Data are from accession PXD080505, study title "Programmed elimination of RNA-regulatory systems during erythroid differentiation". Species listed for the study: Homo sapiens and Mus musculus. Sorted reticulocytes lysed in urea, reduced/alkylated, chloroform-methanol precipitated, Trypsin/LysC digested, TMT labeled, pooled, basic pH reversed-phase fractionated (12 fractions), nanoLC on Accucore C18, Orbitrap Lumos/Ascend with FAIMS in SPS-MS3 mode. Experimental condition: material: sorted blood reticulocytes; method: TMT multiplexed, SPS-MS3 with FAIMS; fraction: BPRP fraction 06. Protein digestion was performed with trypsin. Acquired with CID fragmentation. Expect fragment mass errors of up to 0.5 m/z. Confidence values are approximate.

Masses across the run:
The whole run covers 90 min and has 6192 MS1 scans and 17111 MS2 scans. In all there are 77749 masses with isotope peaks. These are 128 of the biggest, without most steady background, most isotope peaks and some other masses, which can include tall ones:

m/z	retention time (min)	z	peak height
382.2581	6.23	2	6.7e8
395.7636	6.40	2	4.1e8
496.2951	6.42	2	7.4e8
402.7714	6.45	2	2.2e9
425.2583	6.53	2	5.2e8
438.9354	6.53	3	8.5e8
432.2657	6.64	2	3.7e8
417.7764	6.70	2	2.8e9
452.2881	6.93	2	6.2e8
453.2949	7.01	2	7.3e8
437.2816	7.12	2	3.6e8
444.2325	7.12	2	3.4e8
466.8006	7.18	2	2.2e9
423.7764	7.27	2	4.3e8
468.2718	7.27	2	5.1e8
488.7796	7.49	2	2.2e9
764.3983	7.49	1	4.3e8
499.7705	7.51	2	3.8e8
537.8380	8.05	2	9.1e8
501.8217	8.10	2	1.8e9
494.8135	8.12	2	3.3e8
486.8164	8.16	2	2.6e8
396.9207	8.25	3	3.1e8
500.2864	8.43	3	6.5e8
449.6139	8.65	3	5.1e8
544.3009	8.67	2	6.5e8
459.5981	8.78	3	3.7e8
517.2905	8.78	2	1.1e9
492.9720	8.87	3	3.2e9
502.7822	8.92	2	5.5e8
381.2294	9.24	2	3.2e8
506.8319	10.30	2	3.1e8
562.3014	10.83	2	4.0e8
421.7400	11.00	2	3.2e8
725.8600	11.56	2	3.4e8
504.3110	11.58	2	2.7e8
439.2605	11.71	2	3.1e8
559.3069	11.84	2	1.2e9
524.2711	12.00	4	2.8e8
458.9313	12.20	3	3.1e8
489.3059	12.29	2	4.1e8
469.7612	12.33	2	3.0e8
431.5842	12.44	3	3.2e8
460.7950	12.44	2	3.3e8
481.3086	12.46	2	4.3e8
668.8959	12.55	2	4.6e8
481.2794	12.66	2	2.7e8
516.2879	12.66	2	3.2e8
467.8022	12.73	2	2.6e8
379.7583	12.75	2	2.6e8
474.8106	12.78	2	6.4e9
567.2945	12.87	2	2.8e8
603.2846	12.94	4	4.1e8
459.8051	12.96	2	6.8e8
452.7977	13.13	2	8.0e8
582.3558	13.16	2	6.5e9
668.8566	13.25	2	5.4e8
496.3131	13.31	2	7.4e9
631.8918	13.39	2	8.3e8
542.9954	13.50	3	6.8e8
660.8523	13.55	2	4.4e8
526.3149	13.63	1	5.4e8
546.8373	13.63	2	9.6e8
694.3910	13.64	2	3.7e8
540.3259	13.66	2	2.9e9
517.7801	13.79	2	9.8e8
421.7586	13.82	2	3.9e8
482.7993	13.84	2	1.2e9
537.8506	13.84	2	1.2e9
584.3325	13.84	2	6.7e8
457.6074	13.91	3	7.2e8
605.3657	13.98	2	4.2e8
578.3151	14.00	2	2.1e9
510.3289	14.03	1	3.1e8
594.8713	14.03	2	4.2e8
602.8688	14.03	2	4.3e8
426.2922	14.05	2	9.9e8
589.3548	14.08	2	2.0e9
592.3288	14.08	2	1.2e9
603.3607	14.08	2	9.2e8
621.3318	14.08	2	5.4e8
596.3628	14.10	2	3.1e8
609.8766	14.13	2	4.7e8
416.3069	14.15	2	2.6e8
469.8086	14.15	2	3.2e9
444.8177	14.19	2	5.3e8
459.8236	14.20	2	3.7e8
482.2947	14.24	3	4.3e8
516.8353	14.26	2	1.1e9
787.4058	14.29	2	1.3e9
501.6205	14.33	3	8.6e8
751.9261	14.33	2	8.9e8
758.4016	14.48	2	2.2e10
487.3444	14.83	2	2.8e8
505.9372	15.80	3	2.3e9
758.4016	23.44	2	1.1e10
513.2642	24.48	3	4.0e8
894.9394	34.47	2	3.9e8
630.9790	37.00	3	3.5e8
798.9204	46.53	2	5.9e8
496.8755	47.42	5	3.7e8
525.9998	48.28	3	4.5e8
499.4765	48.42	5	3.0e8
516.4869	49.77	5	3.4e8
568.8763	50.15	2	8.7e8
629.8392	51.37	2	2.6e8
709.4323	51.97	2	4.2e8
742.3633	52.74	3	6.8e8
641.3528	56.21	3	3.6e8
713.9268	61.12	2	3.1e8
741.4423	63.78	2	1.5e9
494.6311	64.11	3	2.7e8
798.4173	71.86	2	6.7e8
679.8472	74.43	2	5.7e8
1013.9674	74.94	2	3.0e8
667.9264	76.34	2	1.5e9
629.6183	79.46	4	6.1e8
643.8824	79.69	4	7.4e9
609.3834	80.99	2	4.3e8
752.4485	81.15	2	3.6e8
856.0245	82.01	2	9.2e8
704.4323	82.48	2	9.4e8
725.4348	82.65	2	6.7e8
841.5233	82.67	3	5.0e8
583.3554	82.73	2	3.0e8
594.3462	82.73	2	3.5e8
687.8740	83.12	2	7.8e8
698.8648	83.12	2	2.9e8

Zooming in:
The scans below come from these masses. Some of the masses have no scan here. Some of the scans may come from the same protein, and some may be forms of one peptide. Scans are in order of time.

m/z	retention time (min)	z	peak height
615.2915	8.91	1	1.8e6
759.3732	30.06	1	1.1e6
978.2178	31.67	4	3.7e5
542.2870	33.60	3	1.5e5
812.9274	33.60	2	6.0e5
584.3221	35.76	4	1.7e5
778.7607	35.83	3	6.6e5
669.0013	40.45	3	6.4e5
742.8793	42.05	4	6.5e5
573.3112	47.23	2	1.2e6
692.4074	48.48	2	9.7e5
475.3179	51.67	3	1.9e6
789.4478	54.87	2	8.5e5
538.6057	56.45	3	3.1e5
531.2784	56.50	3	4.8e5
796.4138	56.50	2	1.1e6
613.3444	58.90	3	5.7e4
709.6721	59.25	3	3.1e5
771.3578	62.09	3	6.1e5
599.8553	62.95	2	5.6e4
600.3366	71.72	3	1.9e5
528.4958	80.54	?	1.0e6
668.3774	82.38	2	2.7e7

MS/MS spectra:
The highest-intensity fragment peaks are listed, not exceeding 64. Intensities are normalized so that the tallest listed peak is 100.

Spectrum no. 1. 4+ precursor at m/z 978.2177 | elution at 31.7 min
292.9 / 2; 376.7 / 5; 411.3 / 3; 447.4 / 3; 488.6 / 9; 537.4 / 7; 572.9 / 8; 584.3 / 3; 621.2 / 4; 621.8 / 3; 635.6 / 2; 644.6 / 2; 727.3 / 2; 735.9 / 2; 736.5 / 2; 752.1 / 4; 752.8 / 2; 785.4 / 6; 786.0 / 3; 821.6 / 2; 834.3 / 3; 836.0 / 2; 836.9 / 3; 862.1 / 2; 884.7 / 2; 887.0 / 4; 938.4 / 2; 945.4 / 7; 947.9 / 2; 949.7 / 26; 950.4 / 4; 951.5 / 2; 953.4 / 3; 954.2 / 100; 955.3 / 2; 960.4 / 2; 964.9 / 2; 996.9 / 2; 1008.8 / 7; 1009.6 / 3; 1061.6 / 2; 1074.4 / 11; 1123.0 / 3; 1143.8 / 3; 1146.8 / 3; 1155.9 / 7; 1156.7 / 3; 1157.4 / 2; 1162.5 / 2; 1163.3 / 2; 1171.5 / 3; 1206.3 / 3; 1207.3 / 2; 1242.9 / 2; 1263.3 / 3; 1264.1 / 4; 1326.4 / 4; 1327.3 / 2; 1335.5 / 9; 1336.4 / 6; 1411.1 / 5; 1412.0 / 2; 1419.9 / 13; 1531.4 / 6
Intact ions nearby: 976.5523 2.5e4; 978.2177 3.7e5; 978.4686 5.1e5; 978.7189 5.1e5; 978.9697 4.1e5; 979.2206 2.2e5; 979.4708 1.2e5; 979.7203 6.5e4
Peak labels: 411.3 is y6-H3PO4^2, 447.4 is y2, 488.6 is y8-H3PO4^2 or y7^2, 537.4 is y8^2, 584.3 is y3, 644.6 is y12-H3PO4^2, 752.1 is y14-H3PO4^2, 785.4 is b12^2, 821.6 is y6-H3PO4, 836.0 is b13^2, 954.2 is precursor-H3PO4^4, 1074.4 is b17^2, 1143.8 is y10-H3PO4, 1206.3 is b19^2, 1263.3 is b20^2, 1335.5 is b22^2
Putative IDs:
1) (tmt)-NRPETSLNQSNVTTEDMYTNGSPAPGS(ph)PAHAK(tmt) 0.95

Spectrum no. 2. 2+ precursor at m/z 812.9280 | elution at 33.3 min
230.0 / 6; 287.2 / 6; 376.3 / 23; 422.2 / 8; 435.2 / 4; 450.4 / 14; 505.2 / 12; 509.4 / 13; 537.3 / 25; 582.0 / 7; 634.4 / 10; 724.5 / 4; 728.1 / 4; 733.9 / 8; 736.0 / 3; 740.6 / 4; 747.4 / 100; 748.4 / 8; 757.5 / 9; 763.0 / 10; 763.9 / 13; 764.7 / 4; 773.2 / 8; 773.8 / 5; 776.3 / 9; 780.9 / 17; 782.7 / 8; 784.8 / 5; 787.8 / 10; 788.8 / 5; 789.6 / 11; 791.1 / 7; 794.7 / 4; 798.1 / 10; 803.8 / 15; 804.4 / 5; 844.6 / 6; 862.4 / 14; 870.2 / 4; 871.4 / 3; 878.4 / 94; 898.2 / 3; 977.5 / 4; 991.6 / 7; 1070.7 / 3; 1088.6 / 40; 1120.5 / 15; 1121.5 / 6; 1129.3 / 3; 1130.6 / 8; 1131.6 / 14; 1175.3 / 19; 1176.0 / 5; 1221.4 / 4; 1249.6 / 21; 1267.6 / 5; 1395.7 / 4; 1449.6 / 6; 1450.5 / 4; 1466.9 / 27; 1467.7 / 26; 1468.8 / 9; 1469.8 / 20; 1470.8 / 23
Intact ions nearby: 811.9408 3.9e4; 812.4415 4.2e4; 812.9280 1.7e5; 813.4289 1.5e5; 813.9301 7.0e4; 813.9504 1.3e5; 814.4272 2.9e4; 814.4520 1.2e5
Peak labels: 287.2 is b1, 376.3 is y1, 422.2 is a2, 450.4 is b2, 505.2 is y2, 509.4 is a3, 537.3 is b3, 634.4 is b4 or y3, 747.4 is y4, 748.4 is y4 iso1, 803.8 is precursor-H2O^2, 844.6 is y5-H2O, 862.4 is y5, 878.4 is b6, 1070.7 is y7-H2O, 1088.6 is y7, 1120.5 is b8, 1121.5 is b8 iso1, 1249.6 is b9
Putative IDs:
1) (tmt)-GYSPEDLEEK(tmt) 0.99

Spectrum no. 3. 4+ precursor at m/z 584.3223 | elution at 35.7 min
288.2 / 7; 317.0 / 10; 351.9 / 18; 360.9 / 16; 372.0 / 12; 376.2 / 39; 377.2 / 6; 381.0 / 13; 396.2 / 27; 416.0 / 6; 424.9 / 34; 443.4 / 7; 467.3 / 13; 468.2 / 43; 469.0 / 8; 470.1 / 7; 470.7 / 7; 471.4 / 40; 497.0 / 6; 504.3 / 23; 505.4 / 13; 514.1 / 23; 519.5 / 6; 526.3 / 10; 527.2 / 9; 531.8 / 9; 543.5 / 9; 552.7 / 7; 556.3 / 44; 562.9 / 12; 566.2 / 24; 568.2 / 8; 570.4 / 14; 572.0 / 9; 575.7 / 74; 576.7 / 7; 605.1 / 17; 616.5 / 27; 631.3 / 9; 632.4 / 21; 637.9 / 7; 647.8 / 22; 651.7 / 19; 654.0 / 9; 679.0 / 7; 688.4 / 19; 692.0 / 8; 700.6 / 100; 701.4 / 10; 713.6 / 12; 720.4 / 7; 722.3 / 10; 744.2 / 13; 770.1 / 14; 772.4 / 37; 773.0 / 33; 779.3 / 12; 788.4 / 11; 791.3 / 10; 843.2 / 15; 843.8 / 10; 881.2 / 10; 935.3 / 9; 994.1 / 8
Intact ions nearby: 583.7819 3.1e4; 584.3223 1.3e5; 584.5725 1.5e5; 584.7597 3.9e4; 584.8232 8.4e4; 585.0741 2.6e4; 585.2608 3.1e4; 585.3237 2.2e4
Peak labels: 317.0 is y3^2 or b1, 376.2 is y1, 377.2 is y1 iso1, 424.9 is b8^2, 468.2 is b9^2, 504.3 is y2, 543.5 is b11-H2O^2, 616.5 is y9^2, 631.3 is b5-H2O, 632.4 is y3, 651.7 is y10^2, 679.0 is b14-H2O^2, 700.6 is y11^2, 720.4 is b6, 744.2 is y12^2, 772.4 is y13^2, 791.3 is b7, 843.8 is y15^2, 935.3 is b9
Putative IDs:
1) (tmt)-SASSSAAGSPAGLTSLQQQK(tmt) 0.99

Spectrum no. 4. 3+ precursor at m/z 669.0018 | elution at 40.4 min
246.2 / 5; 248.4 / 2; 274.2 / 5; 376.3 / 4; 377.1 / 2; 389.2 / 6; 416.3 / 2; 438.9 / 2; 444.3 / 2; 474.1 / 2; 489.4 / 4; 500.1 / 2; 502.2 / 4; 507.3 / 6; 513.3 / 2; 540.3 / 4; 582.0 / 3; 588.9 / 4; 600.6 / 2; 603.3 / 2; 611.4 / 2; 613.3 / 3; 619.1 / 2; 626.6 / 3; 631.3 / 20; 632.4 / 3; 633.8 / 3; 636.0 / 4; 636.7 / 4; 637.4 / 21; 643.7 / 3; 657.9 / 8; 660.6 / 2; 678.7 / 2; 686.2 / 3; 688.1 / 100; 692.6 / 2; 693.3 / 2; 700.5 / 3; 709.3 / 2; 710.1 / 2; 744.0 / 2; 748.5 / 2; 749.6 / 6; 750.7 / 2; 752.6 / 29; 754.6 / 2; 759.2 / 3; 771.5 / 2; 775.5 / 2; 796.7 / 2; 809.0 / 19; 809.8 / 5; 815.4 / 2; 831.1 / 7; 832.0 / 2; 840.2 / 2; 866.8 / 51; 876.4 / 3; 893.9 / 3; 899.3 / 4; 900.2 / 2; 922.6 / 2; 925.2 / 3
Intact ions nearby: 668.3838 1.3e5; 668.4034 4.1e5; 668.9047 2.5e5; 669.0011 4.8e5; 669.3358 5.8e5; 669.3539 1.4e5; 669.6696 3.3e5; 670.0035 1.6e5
Peak labels: 246.2 is a2, 274.2 is b2, 376.3 is y1, 389.2 is b3, 582.0 is y8^2, 613.3 is b5-H2O, 631.3 is b5, 632.4 is b5 iso1, 688.1 is y10^2, 752.6 is y11^2, 809.0 is y12^2, 866.8 is y13^2, 876.4 is y5
Putative IDs:
1) C(cam)IDLEPDNATTYVHK(tmt) 0.99

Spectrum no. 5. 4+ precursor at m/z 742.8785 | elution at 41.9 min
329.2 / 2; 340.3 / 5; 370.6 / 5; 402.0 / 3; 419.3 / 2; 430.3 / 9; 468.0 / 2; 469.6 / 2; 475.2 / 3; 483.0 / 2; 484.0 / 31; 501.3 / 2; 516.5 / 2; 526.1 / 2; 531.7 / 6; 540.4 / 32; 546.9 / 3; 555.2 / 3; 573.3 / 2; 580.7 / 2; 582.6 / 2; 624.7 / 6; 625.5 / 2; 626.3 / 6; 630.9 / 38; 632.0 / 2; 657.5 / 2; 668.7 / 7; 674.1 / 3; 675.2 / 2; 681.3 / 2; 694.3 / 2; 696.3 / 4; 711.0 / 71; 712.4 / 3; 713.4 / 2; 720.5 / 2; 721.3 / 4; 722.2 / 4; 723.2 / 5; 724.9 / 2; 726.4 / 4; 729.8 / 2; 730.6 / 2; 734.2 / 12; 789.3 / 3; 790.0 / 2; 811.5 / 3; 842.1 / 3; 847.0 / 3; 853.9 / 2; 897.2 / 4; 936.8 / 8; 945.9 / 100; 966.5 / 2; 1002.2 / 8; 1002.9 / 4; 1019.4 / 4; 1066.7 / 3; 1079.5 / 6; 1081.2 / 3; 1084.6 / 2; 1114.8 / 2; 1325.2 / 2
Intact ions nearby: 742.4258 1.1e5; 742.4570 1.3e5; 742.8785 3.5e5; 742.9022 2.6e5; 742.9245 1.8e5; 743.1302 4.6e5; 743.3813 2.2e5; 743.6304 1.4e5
Peak labels: 370.6 is b5^2, 419.3 is b6^2, 430.3 is y4, 484.0 is b7^2, 540.4 is b8^2, 555.2 is b3, 626.3 is b4, 630.9 is y18^3, 696.3 is b11^2, 789.3 is y15^2, 936.8 is y18-H2O^2 or y18-NH3^2, 945.9 is y18^2, 966.5 is b7, 1002.2 is y19^2, 1066.7 is y20^2
Putative IDs:
1) (tmt)-HTSANPELPSQTEAIAPLAHEDPSAR 0.99

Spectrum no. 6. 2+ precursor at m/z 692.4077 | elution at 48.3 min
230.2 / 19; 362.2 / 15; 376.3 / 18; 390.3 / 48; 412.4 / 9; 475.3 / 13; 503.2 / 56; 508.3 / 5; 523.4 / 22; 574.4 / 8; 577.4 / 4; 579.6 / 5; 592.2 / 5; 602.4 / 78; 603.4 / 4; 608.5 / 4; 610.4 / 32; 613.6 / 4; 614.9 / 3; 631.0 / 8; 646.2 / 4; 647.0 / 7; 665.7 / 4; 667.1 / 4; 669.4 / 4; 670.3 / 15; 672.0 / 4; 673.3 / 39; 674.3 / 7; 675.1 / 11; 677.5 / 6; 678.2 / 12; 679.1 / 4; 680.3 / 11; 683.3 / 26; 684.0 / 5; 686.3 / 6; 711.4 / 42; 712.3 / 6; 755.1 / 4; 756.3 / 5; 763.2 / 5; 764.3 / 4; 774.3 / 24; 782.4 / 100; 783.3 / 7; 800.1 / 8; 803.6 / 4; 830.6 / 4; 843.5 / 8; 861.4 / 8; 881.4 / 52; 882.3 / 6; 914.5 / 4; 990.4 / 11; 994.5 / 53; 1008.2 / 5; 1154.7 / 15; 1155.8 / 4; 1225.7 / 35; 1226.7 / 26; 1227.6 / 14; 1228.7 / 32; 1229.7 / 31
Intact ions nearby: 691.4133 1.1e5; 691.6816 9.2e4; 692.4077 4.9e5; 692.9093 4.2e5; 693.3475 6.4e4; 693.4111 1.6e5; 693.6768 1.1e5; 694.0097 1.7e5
Peak labels: 362.2 is a1, 376.3 is y1, 390.3 is b1, 475.3 is a2, 503.2 is b2, 523.4 is y2, 574.4 is a3, 592.2 is y3-H2O, 602.4 is b3, 603.4 is b3 iso1, 610.4 is y3, 673.3 is b4, 674.3 is b4 iso1, 683.3 is precursor-H2O^2, 711.4 is y4, 712.3 is y4 iso1, 756.3 is b5-H2O, 774.3 is b5, 782.4 is y5, 783.3 is y5 iso1, 843.5 is b6-H2O, 861.4 is b6, 881.4 is y6, 882.3 is y6 iso1, 990.4 is b7-H2O, 994.5 is y7
Putative IDs:
1) (tmt)-C(cam)LVATSFK(tmt) 0.99

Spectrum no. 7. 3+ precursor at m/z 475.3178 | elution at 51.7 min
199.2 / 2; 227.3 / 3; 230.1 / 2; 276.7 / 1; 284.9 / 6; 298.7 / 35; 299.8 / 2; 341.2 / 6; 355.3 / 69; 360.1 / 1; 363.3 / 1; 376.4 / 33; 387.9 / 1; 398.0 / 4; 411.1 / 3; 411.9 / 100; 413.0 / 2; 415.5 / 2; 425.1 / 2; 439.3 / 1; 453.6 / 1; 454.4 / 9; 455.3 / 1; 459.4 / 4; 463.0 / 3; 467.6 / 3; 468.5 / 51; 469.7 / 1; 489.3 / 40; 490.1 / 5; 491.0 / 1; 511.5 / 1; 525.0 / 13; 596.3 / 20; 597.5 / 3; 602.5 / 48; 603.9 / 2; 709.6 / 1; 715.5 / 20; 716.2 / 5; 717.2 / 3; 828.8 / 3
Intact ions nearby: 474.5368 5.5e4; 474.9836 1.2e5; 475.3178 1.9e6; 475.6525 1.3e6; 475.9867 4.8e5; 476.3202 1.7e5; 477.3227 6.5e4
Peak labels: 298.7 is b4^2, 355.3 is b5^2, 376.4 is y1, 411.9 is b6^2, 459.4 is b3, 468.5 is b7^2, 489.3 is y2, 525.0 is b8^2, 596.3 is b4, 602.5 is y3, 715.5 is y4, 828.8 is y5
Putative IDs:
1) (tmt)-AASHILILK(tmt) 0.99

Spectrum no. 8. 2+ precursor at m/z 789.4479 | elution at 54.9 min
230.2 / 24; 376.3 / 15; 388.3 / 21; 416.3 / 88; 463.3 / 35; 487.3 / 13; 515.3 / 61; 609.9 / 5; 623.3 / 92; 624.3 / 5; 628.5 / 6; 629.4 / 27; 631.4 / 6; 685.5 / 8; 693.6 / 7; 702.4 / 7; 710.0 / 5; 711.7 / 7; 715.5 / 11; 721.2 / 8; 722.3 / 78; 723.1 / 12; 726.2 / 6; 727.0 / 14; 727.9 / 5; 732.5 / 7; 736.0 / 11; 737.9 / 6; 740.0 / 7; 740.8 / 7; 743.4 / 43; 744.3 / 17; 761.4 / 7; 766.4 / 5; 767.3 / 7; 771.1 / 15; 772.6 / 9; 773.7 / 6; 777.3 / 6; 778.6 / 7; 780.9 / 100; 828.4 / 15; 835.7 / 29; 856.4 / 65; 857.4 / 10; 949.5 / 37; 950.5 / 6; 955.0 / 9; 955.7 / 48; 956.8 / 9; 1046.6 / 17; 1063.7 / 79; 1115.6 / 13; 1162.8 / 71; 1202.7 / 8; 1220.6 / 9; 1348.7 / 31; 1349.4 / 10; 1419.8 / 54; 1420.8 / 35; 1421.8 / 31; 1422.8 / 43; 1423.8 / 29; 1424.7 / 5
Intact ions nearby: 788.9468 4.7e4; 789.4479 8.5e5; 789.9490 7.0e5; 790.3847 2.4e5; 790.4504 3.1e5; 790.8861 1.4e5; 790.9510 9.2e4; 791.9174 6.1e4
Peak labels: 376.3 is y1, 388.3 is a1, 416.3 is b1, 463.3 is y2, 487.3 is a2, 515.3 is b2, 623.3 is y3, 624.3 is y3 iso1, 629.4 is b3, 722.3 is y4, 723.1 is y4 iso1, 726.2 is b4-NH3, 743.4 is b4, 744.3 is b4 iso1, 835.7 is y5, 856.4 is b5, 857.4 is b5 iso1, 949.5 is y6, 950.5 is y6 iso1, 955.7 is b6, 956.8 is b6 iso1, 1046.6 is y7-NH3, 1063.7 is y7, 1115.6 is b7, 1162.8 is y8, 1202.7 is b8
Putative IDs:
1) (tmt)-WVNNIVC(cam)SK(tmt) 0.99

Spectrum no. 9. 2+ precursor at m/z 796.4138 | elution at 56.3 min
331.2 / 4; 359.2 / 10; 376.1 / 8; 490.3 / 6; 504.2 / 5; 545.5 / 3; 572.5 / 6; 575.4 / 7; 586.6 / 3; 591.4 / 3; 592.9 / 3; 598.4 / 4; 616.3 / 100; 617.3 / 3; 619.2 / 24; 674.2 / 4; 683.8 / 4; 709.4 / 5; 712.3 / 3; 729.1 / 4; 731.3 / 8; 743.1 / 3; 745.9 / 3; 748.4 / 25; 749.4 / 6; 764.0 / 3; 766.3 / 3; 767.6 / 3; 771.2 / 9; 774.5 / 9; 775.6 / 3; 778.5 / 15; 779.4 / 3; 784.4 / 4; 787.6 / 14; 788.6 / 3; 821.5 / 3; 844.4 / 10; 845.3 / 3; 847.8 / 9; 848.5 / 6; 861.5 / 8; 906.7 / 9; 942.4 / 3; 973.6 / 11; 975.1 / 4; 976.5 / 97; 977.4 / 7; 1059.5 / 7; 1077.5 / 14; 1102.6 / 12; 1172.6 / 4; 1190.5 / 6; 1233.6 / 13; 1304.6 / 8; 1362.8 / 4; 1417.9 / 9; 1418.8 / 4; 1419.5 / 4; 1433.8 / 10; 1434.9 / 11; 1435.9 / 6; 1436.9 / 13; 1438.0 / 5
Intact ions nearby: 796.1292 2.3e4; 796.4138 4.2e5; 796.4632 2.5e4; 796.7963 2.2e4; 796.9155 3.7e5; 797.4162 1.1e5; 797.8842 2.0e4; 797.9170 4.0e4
Peak labels: 331.2 is a1, 359.2 is b1, 490.3 is b2, 591.4 is a3, 598.4 is y5-H2O, 616.3 is y5, 619.2 is b3, 731.3 is y6 or b4-NH3, 748.4 is b4, 749.4 is b4 iso1, 787.6 is precursor-H2O^2, 844.4 is y7, 845.3 is y7 iso1, 861.5 is b5, 973.6 is y8, 976.5 is b6, 977.4 is b6 iso1, 1059.5 is b7-H2O, 1077.5 is b7, 1102.6 is y9, 1172.6 is b8-H2O, 1190.5 is b8, 1233.6 is y10, 1304.6 is b9, 1417.9 is b10, 1418.8 is b10 iso1
Putative IDs:
1) (tmt)-EMEELDTLNIR 0.99

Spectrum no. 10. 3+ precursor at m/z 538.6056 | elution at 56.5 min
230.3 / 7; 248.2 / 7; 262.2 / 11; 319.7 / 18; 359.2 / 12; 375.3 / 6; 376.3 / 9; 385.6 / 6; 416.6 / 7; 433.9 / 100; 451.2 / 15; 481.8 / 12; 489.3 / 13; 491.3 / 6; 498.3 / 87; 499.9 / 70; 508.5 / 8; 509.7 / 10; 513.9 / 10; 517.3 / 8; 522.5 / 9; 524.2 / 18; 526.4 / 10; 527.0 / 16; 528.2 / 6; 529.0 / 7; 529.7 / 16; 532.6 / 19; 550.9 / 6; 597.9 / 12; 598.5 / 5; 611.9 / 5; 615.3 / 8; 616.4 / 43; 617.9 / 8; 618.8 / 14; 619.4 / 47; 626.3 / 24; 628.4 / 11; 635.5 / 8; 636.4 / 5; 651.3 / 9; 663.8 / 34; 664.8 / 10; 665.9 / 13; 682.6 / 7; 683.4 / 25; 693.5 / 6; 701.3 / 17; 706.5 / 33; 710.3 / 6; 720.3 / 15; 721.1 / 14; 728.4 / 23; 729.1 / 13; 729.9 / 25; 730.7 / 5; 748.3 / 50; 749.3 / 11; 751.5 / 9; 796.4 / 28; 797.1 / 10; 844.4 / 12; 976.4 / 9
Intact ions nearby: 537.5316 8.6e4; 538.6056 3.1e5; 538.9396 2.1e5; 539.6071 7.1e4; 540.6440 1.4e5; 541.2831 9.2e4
Peak labels: 359.2 is b1, 433.9 is b5^2, 498.3 is y6^2, 532.6 is y2, 619.4 is b3, 628.4 is y8^2, 706.5 is b4, 748.3 is y4, 749.3 is y4 iso1
Putative IDs:
1) (tmt)-EMESC(cam)SEK(tmt)R 0.60

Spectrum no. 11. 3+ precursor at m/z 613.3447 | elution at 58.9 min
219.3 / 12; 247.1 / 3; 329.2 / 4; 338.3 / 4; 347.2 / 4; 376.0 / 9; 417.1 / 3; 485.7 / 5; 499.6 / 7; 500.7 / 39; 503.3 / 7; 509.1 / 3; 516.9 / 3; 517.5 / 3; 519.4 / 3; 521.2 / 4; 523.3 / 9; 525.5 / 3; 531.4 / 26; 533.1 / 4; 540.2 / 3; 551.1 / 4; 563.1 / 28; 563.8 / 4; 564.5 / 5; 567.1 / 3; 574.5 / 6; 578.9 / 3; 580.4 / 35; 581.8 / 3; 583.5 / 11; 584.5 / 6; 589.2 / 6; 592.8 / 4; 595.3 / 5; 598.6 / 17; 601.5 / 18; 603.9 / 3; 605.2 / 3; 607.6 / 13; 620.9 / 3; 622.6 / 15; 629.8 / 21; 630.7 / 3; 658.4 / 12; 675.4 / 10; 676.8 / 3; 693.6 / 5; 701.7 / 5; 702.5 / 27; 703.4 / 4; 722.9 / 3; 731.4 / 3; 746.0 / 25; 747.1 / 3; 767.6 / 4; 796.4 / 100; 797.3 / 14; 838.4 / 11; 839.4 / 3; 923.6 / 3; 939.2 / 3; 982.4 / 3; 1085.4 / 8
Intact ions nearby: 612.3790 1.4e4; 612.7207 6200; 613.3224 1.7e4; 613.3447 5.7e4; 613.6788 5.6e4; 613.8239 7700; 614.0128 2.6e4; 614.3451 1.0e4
Peak labels: 219.3 is a2, 247.1 is b2, 376.0 is y1, 500.7 is y7^2, 516.9 is b9^2, 523.3 is y2, 531.4 is y12^3, 578.9 is y8^2, 580.4 is y3, 595.3 is b5, 607.6 is precursor-H2O^3, 622.6 is y9^2, 629.8 is b11^2, 658.4 is b12^2, 675.4 is y4-H2O, 702.5 is y10^2, 746.0 is y11^2, 796.4 is y12^2, 838.4 is b7, 839.4 is b7 iso1
Putative IDs:
1) FVTSC(cam)SRPPLLGFK(tmt) 0.99

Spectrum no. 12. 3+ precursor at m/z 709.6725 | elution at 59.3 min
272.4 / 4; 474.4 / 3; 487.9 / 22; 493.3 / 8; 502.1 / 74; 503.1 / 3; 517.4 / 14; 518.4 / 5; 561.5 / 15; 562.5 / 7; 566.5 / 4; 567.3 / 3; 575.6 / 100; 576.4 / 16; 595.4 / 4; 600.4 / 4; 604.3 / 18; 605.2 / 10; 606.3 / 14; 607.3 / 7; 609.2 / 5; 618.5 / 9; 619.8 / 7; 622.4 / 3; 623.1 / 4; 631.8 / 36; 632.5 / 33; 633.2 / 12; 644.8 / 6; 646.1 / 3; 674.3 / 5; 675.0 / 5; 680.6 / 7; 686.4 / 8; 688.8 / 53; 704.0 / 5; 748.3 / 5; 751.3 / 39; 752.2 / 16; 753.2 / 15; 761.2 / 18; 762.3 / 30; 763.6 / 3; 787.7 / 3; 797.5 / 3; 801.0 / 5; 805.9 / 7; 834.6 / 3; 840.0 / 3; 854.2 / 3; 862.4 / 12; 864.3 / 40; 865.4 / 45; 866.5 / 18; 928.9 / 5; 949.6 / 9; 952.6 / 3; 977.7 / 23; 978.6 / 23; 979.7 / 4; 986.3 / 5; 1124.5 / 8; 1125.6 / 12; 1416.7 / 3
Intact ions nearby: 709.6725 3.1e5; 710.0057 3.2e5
Peak labels: 502.1 is b7^2, 517.4 is y5, 518.4 is y5 iso1, 575.6 is b8^2, 604.3 is y6, 606.3 is b3, 607.3 is b3 iso1, 631.8 is b9^2 or y11^2, 688.8 is y12^2 or b10^2, 751.3 is y7, 752.2 is y7 iso1, 761.2 is y14^2, 762.3 is b11^2, 862.4 is b14^2, 864.3 is y8, 865.4 is b6, 866.5 is b6 iso1, 977.7 is y9, 1124.5 is y10, 1416.7 is y13-NH3
Putative IDs:
1) (tmt)-SC(cam)ESGDHFIIFSGGMPR with an M+1 precursor 0.99

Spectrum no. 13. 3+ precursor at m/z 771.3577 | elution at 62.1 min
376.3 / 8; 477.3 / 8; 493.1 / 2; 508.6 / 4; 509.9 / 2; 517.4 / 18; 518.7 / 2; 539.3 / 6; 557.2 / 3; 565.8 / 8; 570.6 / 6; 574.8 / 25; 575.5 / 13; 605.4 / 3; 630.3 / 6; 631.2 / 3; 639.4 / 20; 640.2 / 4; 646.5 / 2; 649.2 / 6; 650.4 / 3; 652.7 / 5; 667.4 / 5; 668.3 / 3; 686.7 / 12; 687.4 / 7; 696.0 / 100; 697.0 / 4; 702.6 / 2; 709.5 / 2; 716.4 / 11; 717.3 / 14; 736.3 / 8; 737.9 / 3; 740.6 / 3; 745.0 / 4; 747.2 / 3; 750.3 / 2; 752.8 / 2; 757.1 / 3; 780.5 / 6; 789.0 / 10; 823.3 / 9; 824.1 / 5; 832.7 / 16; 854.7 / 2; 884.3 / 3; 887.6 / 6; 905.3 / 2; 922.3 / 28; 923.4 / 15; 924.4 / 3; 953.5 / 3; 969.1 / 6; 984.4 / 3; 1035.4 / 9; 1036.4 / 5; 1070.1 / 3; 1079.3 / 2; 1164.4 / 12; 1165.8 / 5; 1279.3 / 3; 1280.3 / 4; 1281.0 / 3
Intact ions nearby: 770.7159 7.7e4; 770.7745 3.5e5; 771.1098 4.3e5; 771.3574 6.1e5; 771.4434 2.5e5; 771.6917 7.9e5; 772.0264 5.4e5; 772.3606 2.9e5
Peak labels: 376.3 is y1, 477.3 is y2, 517.4 is y7^2, 565.8 is y8-H2O^2, 574.8 is y8^2, 605.4 is y3, 639.4 is y9^2, 649.2 is b5, 650.4 is b5 iso1, 696.0 is y10^2, 716.4 is y4-H2O, 717.3 is y4-NH3, 736.3 is b6, 789.0 is y11^2, 823.3 is y12-H2O^2, 832.7 is y12^2, 922.3 is b7, 923.4 is b7 iso1, 1035.4 is b8, 1036.4 is b8 iso1, 1164.4 is b9
Putative IDs:
1) IC(cam)DPYSWLEDPDSEQTK(tmt) 0.99

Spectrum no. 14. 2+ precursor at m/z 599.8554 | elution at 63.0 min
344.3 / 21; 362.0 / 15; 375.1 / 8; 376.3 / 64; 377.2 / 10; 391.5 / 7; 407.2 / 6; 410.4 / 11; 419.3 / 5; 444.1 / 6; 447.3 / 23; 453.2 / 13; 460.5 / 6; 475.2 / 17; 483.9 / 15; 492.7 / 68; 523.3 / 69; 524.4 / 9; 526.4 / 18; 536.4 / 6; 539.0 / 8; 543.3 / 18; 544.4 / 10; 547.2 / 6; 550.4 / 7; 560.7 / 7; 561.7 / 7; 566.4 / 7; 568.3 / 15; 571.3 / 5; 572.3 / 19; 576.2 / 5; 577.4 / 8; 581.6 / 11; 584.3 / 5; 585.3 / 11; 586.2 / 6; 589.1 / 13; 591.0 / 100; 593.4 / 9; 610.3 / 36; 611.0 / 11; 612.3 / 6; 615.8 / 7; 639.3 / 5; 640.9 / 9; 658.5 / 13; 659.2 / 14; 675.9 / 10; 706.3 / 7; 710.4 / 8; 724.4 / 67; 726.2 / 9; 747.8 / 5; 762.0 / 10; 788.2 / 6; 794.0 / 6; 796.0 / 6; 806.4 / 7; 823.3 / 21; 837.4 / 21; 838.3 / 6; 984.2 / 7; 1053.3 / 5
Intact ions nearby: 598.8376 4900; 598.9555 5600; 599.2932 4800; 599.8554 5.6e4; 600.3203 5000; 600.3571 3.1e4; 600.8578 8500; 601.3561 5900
Peak labels: 344.3 is b3-H2O, 362.0 is b3, 376.3 is y1, 377.2 is y1 iso1, 419.3 is y5^2, 475.2 is b4, 492.7 is y6^2, 523.3 is y2, 524.4 is y2 iso1, 543.3 is y7^2, 571.3 is b5-H2O, 572.3 is b5-NH3, 589.1 is b5, 591.0 is precursor-H2O^2, 593.4 is y3-NH3, 610.3 is y3, 659.2 is b6-NH3, 706.3 is y4-H2O, 724.4 is y4, 806.4 is b7-NH3, 823.3 is b7, 837.4 is y5, 838.3 is y5 iso1
Putative IDs:
1) LTFLNSFK(tmt) 0.99

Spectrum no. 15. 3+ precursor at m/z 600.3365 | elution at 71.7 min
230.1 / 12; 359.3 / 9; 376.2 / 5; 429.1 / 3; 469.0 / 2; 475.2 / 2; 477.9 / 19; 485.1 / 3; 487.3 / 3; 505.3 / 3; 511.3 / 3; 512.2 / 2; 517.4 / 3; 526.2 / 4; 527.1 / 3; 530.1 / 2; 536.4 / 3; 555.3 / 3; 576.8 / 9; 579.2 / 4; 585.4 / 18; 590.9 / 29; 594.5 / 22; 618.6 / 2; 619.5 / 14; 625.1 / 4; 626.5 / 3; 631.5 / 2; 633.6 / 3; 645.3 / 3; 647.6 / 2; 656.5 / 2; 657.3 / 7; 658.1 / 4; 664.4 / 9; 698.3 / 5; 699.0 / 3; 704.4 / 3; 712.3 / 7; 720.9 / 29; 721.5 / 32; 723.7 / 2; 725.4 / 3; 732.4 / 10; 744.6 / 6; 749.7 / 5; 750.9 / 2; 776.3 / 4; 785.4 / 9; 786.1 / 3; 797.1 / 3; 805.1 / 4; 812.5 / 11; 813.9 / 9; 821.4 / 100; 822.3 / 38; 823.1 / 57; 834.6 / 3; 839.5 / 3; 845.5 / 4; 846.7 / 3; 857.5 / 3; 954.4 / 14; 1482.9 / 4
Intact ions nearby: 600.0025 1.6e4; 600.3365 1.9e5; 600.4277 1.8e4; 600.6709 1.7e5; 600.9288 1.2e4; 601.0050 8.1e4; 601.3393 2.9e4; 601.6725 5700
Peak labels: 359.3 is b1 or y1-NH3, 376.2 is y1, 477.9 is y6^2, 487.3 is y2-H2O, 505.3 is y2, 585.4 is b3, 590.9 is b8^2, 594.5 is precursor-H2O^3, 619.5 is y3, 664.4 is y9^2, 720.9 is y10^2, 732.4 is b4, 845.5 is b5, 846.7 is b5 iso1, 857.5 is y5, 954.4 is y6
Putative IDs:
1) (tmt)-EILFIPSENEK(tmt) plus a sodium ion in place of a proton (+21.982 Da), site not determined 0.90

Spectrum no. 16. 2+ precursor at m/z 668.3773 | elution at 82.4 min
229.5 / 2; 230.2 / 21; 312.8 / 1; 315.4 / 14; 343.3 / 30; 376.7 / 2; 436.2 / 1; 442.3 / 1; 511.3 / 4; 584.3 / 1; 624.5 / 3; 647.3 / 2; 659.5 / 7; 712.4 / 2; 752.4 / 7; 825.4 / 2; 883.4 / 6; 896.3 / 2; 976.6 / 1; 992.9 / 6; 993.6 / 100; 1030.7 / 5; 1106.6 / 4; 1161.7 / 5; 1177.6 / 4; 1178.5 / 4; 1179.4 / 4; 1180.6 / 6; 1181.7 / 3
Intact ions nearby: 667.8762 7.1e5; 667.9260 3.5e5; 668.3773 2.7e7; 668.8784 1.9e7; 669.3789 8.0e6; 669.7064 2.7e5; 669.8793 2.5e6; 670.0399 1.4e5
Peak labels: 315.4 is a1, 343.3 is b1, 436.2 is y3-NH3, 511.3 is b3, 584.3 is y4, 624.5 is b4, 659.5 is precursor-H2O^2, 712.4 is y5, 752.4 is b5, 825.4 is y6, 883.4 is b6, 993.6 is y8, 1030.7 is b7, 1161.7 is b8
Putative IDs:
1) (tmt)-LPALQMFMR 0.99

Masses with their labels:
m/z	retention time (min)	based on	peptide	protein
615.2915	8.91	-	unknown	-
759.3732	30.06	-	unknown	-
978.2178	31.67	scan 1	(tmt)-NRPETSLNQSNVTTEDMYTNGSPAPGS(ph)PAHAK(tmt)	Mpp1
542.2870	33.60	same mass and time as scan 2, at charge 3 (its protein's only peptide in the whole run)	(tmt)-GYSPEDLEEK(tmt)	Gemin6 (rests on one peptide)
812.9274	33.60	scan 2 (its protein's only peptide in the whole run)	(tmt)-GYSPEDLEEK(tmt)	Gemin6 (rests on one peptide)
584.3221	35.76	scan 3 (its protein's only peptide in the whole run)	(tmt)-SASSSAAGSPAGLTSLQQQK(tmt)	Vps37a (rests on one peptide)
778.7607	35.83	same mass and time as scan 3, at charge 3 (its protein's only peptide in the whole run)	(tmt)-SASSSAAGSPAGLTSLQQQK(tmt)	Vps37a (rests on one peptide)
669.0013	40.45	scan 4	C(cam)IDLEPDNATTYVHK(tmt)	Tomm70
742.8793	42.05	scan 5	(tmt)-HTSANPELPSQTEAIAPLAHEDPSAR	Dcaf6
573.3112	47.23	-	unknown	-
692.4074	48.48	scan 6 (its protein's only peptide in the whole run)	(tmt)-C(cam)LVATSFK(tmt)	Abca3 (rests on one peptide)
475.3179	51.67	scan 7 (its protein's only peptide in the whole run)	(tmt)-AASHILILK(tmt)	Abcc4 (rests on one peptide)
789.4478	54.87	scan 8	(tmt)-WVNNIVC(cam)SK(tmt)	Ngly1
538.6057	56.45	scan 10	(tmt)-EMESC(cam)SEK(tmt)R (uncertain)	-
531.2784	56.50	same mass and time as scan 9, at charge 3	(tmt)-EMEELDTLNIR	Dcaf6
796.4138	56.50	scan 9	(tmt)-EMEELDTLNIR	Dcaf6
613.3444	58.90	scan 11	FVTSC(cam)SRPPLLGFK(tmt)	Ube3c
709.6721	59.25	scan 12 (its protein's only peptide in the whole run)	(tmt)-SC(cam)ESGDHFIIFSGGMPR with an M+1 precursor	Llgl1 (rests on one peptide)
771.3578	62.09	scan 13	IC(cam)DPYSWLEDPDSEQTK(tmt)	Prep
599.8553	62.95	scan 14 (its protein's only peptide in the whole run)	LTFLNSFK(tmt)	Atp6v0a1 (or a close relative) (rests on one peptide)
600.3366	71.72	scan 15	(tmt)-EILFIPSENEK(tmt) plus a sodium ion in place of a proton (+21.982 Da), site not determined	Ngly1
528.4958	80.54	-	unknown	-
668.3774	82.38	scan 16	(tmt)-LPALQMFMR	Mpp1

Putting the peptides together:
- Scans 1 and 16: 2 peptides of 55 kDa erythrocyte membrane protein (Mpp1, P70290). These scans cover residues 31-62 and 156-164 of its 466 residues.
- Scans 5 and 9: 2 peptides of DDB1- and CUL4-associated factor 6 (Dcaf6, Q9DC22). These scans cover residues 638-663 and 711-721 of its 876 residues.
- Scans 8 and 15: 2 peptides of Peptide-N(4)-(N-acetyl-beta-glucosaminyl)asparagine amidase (Ngly1, Q9JI78). These scans cover residues 241-249 and 475-485 of its 651 residues.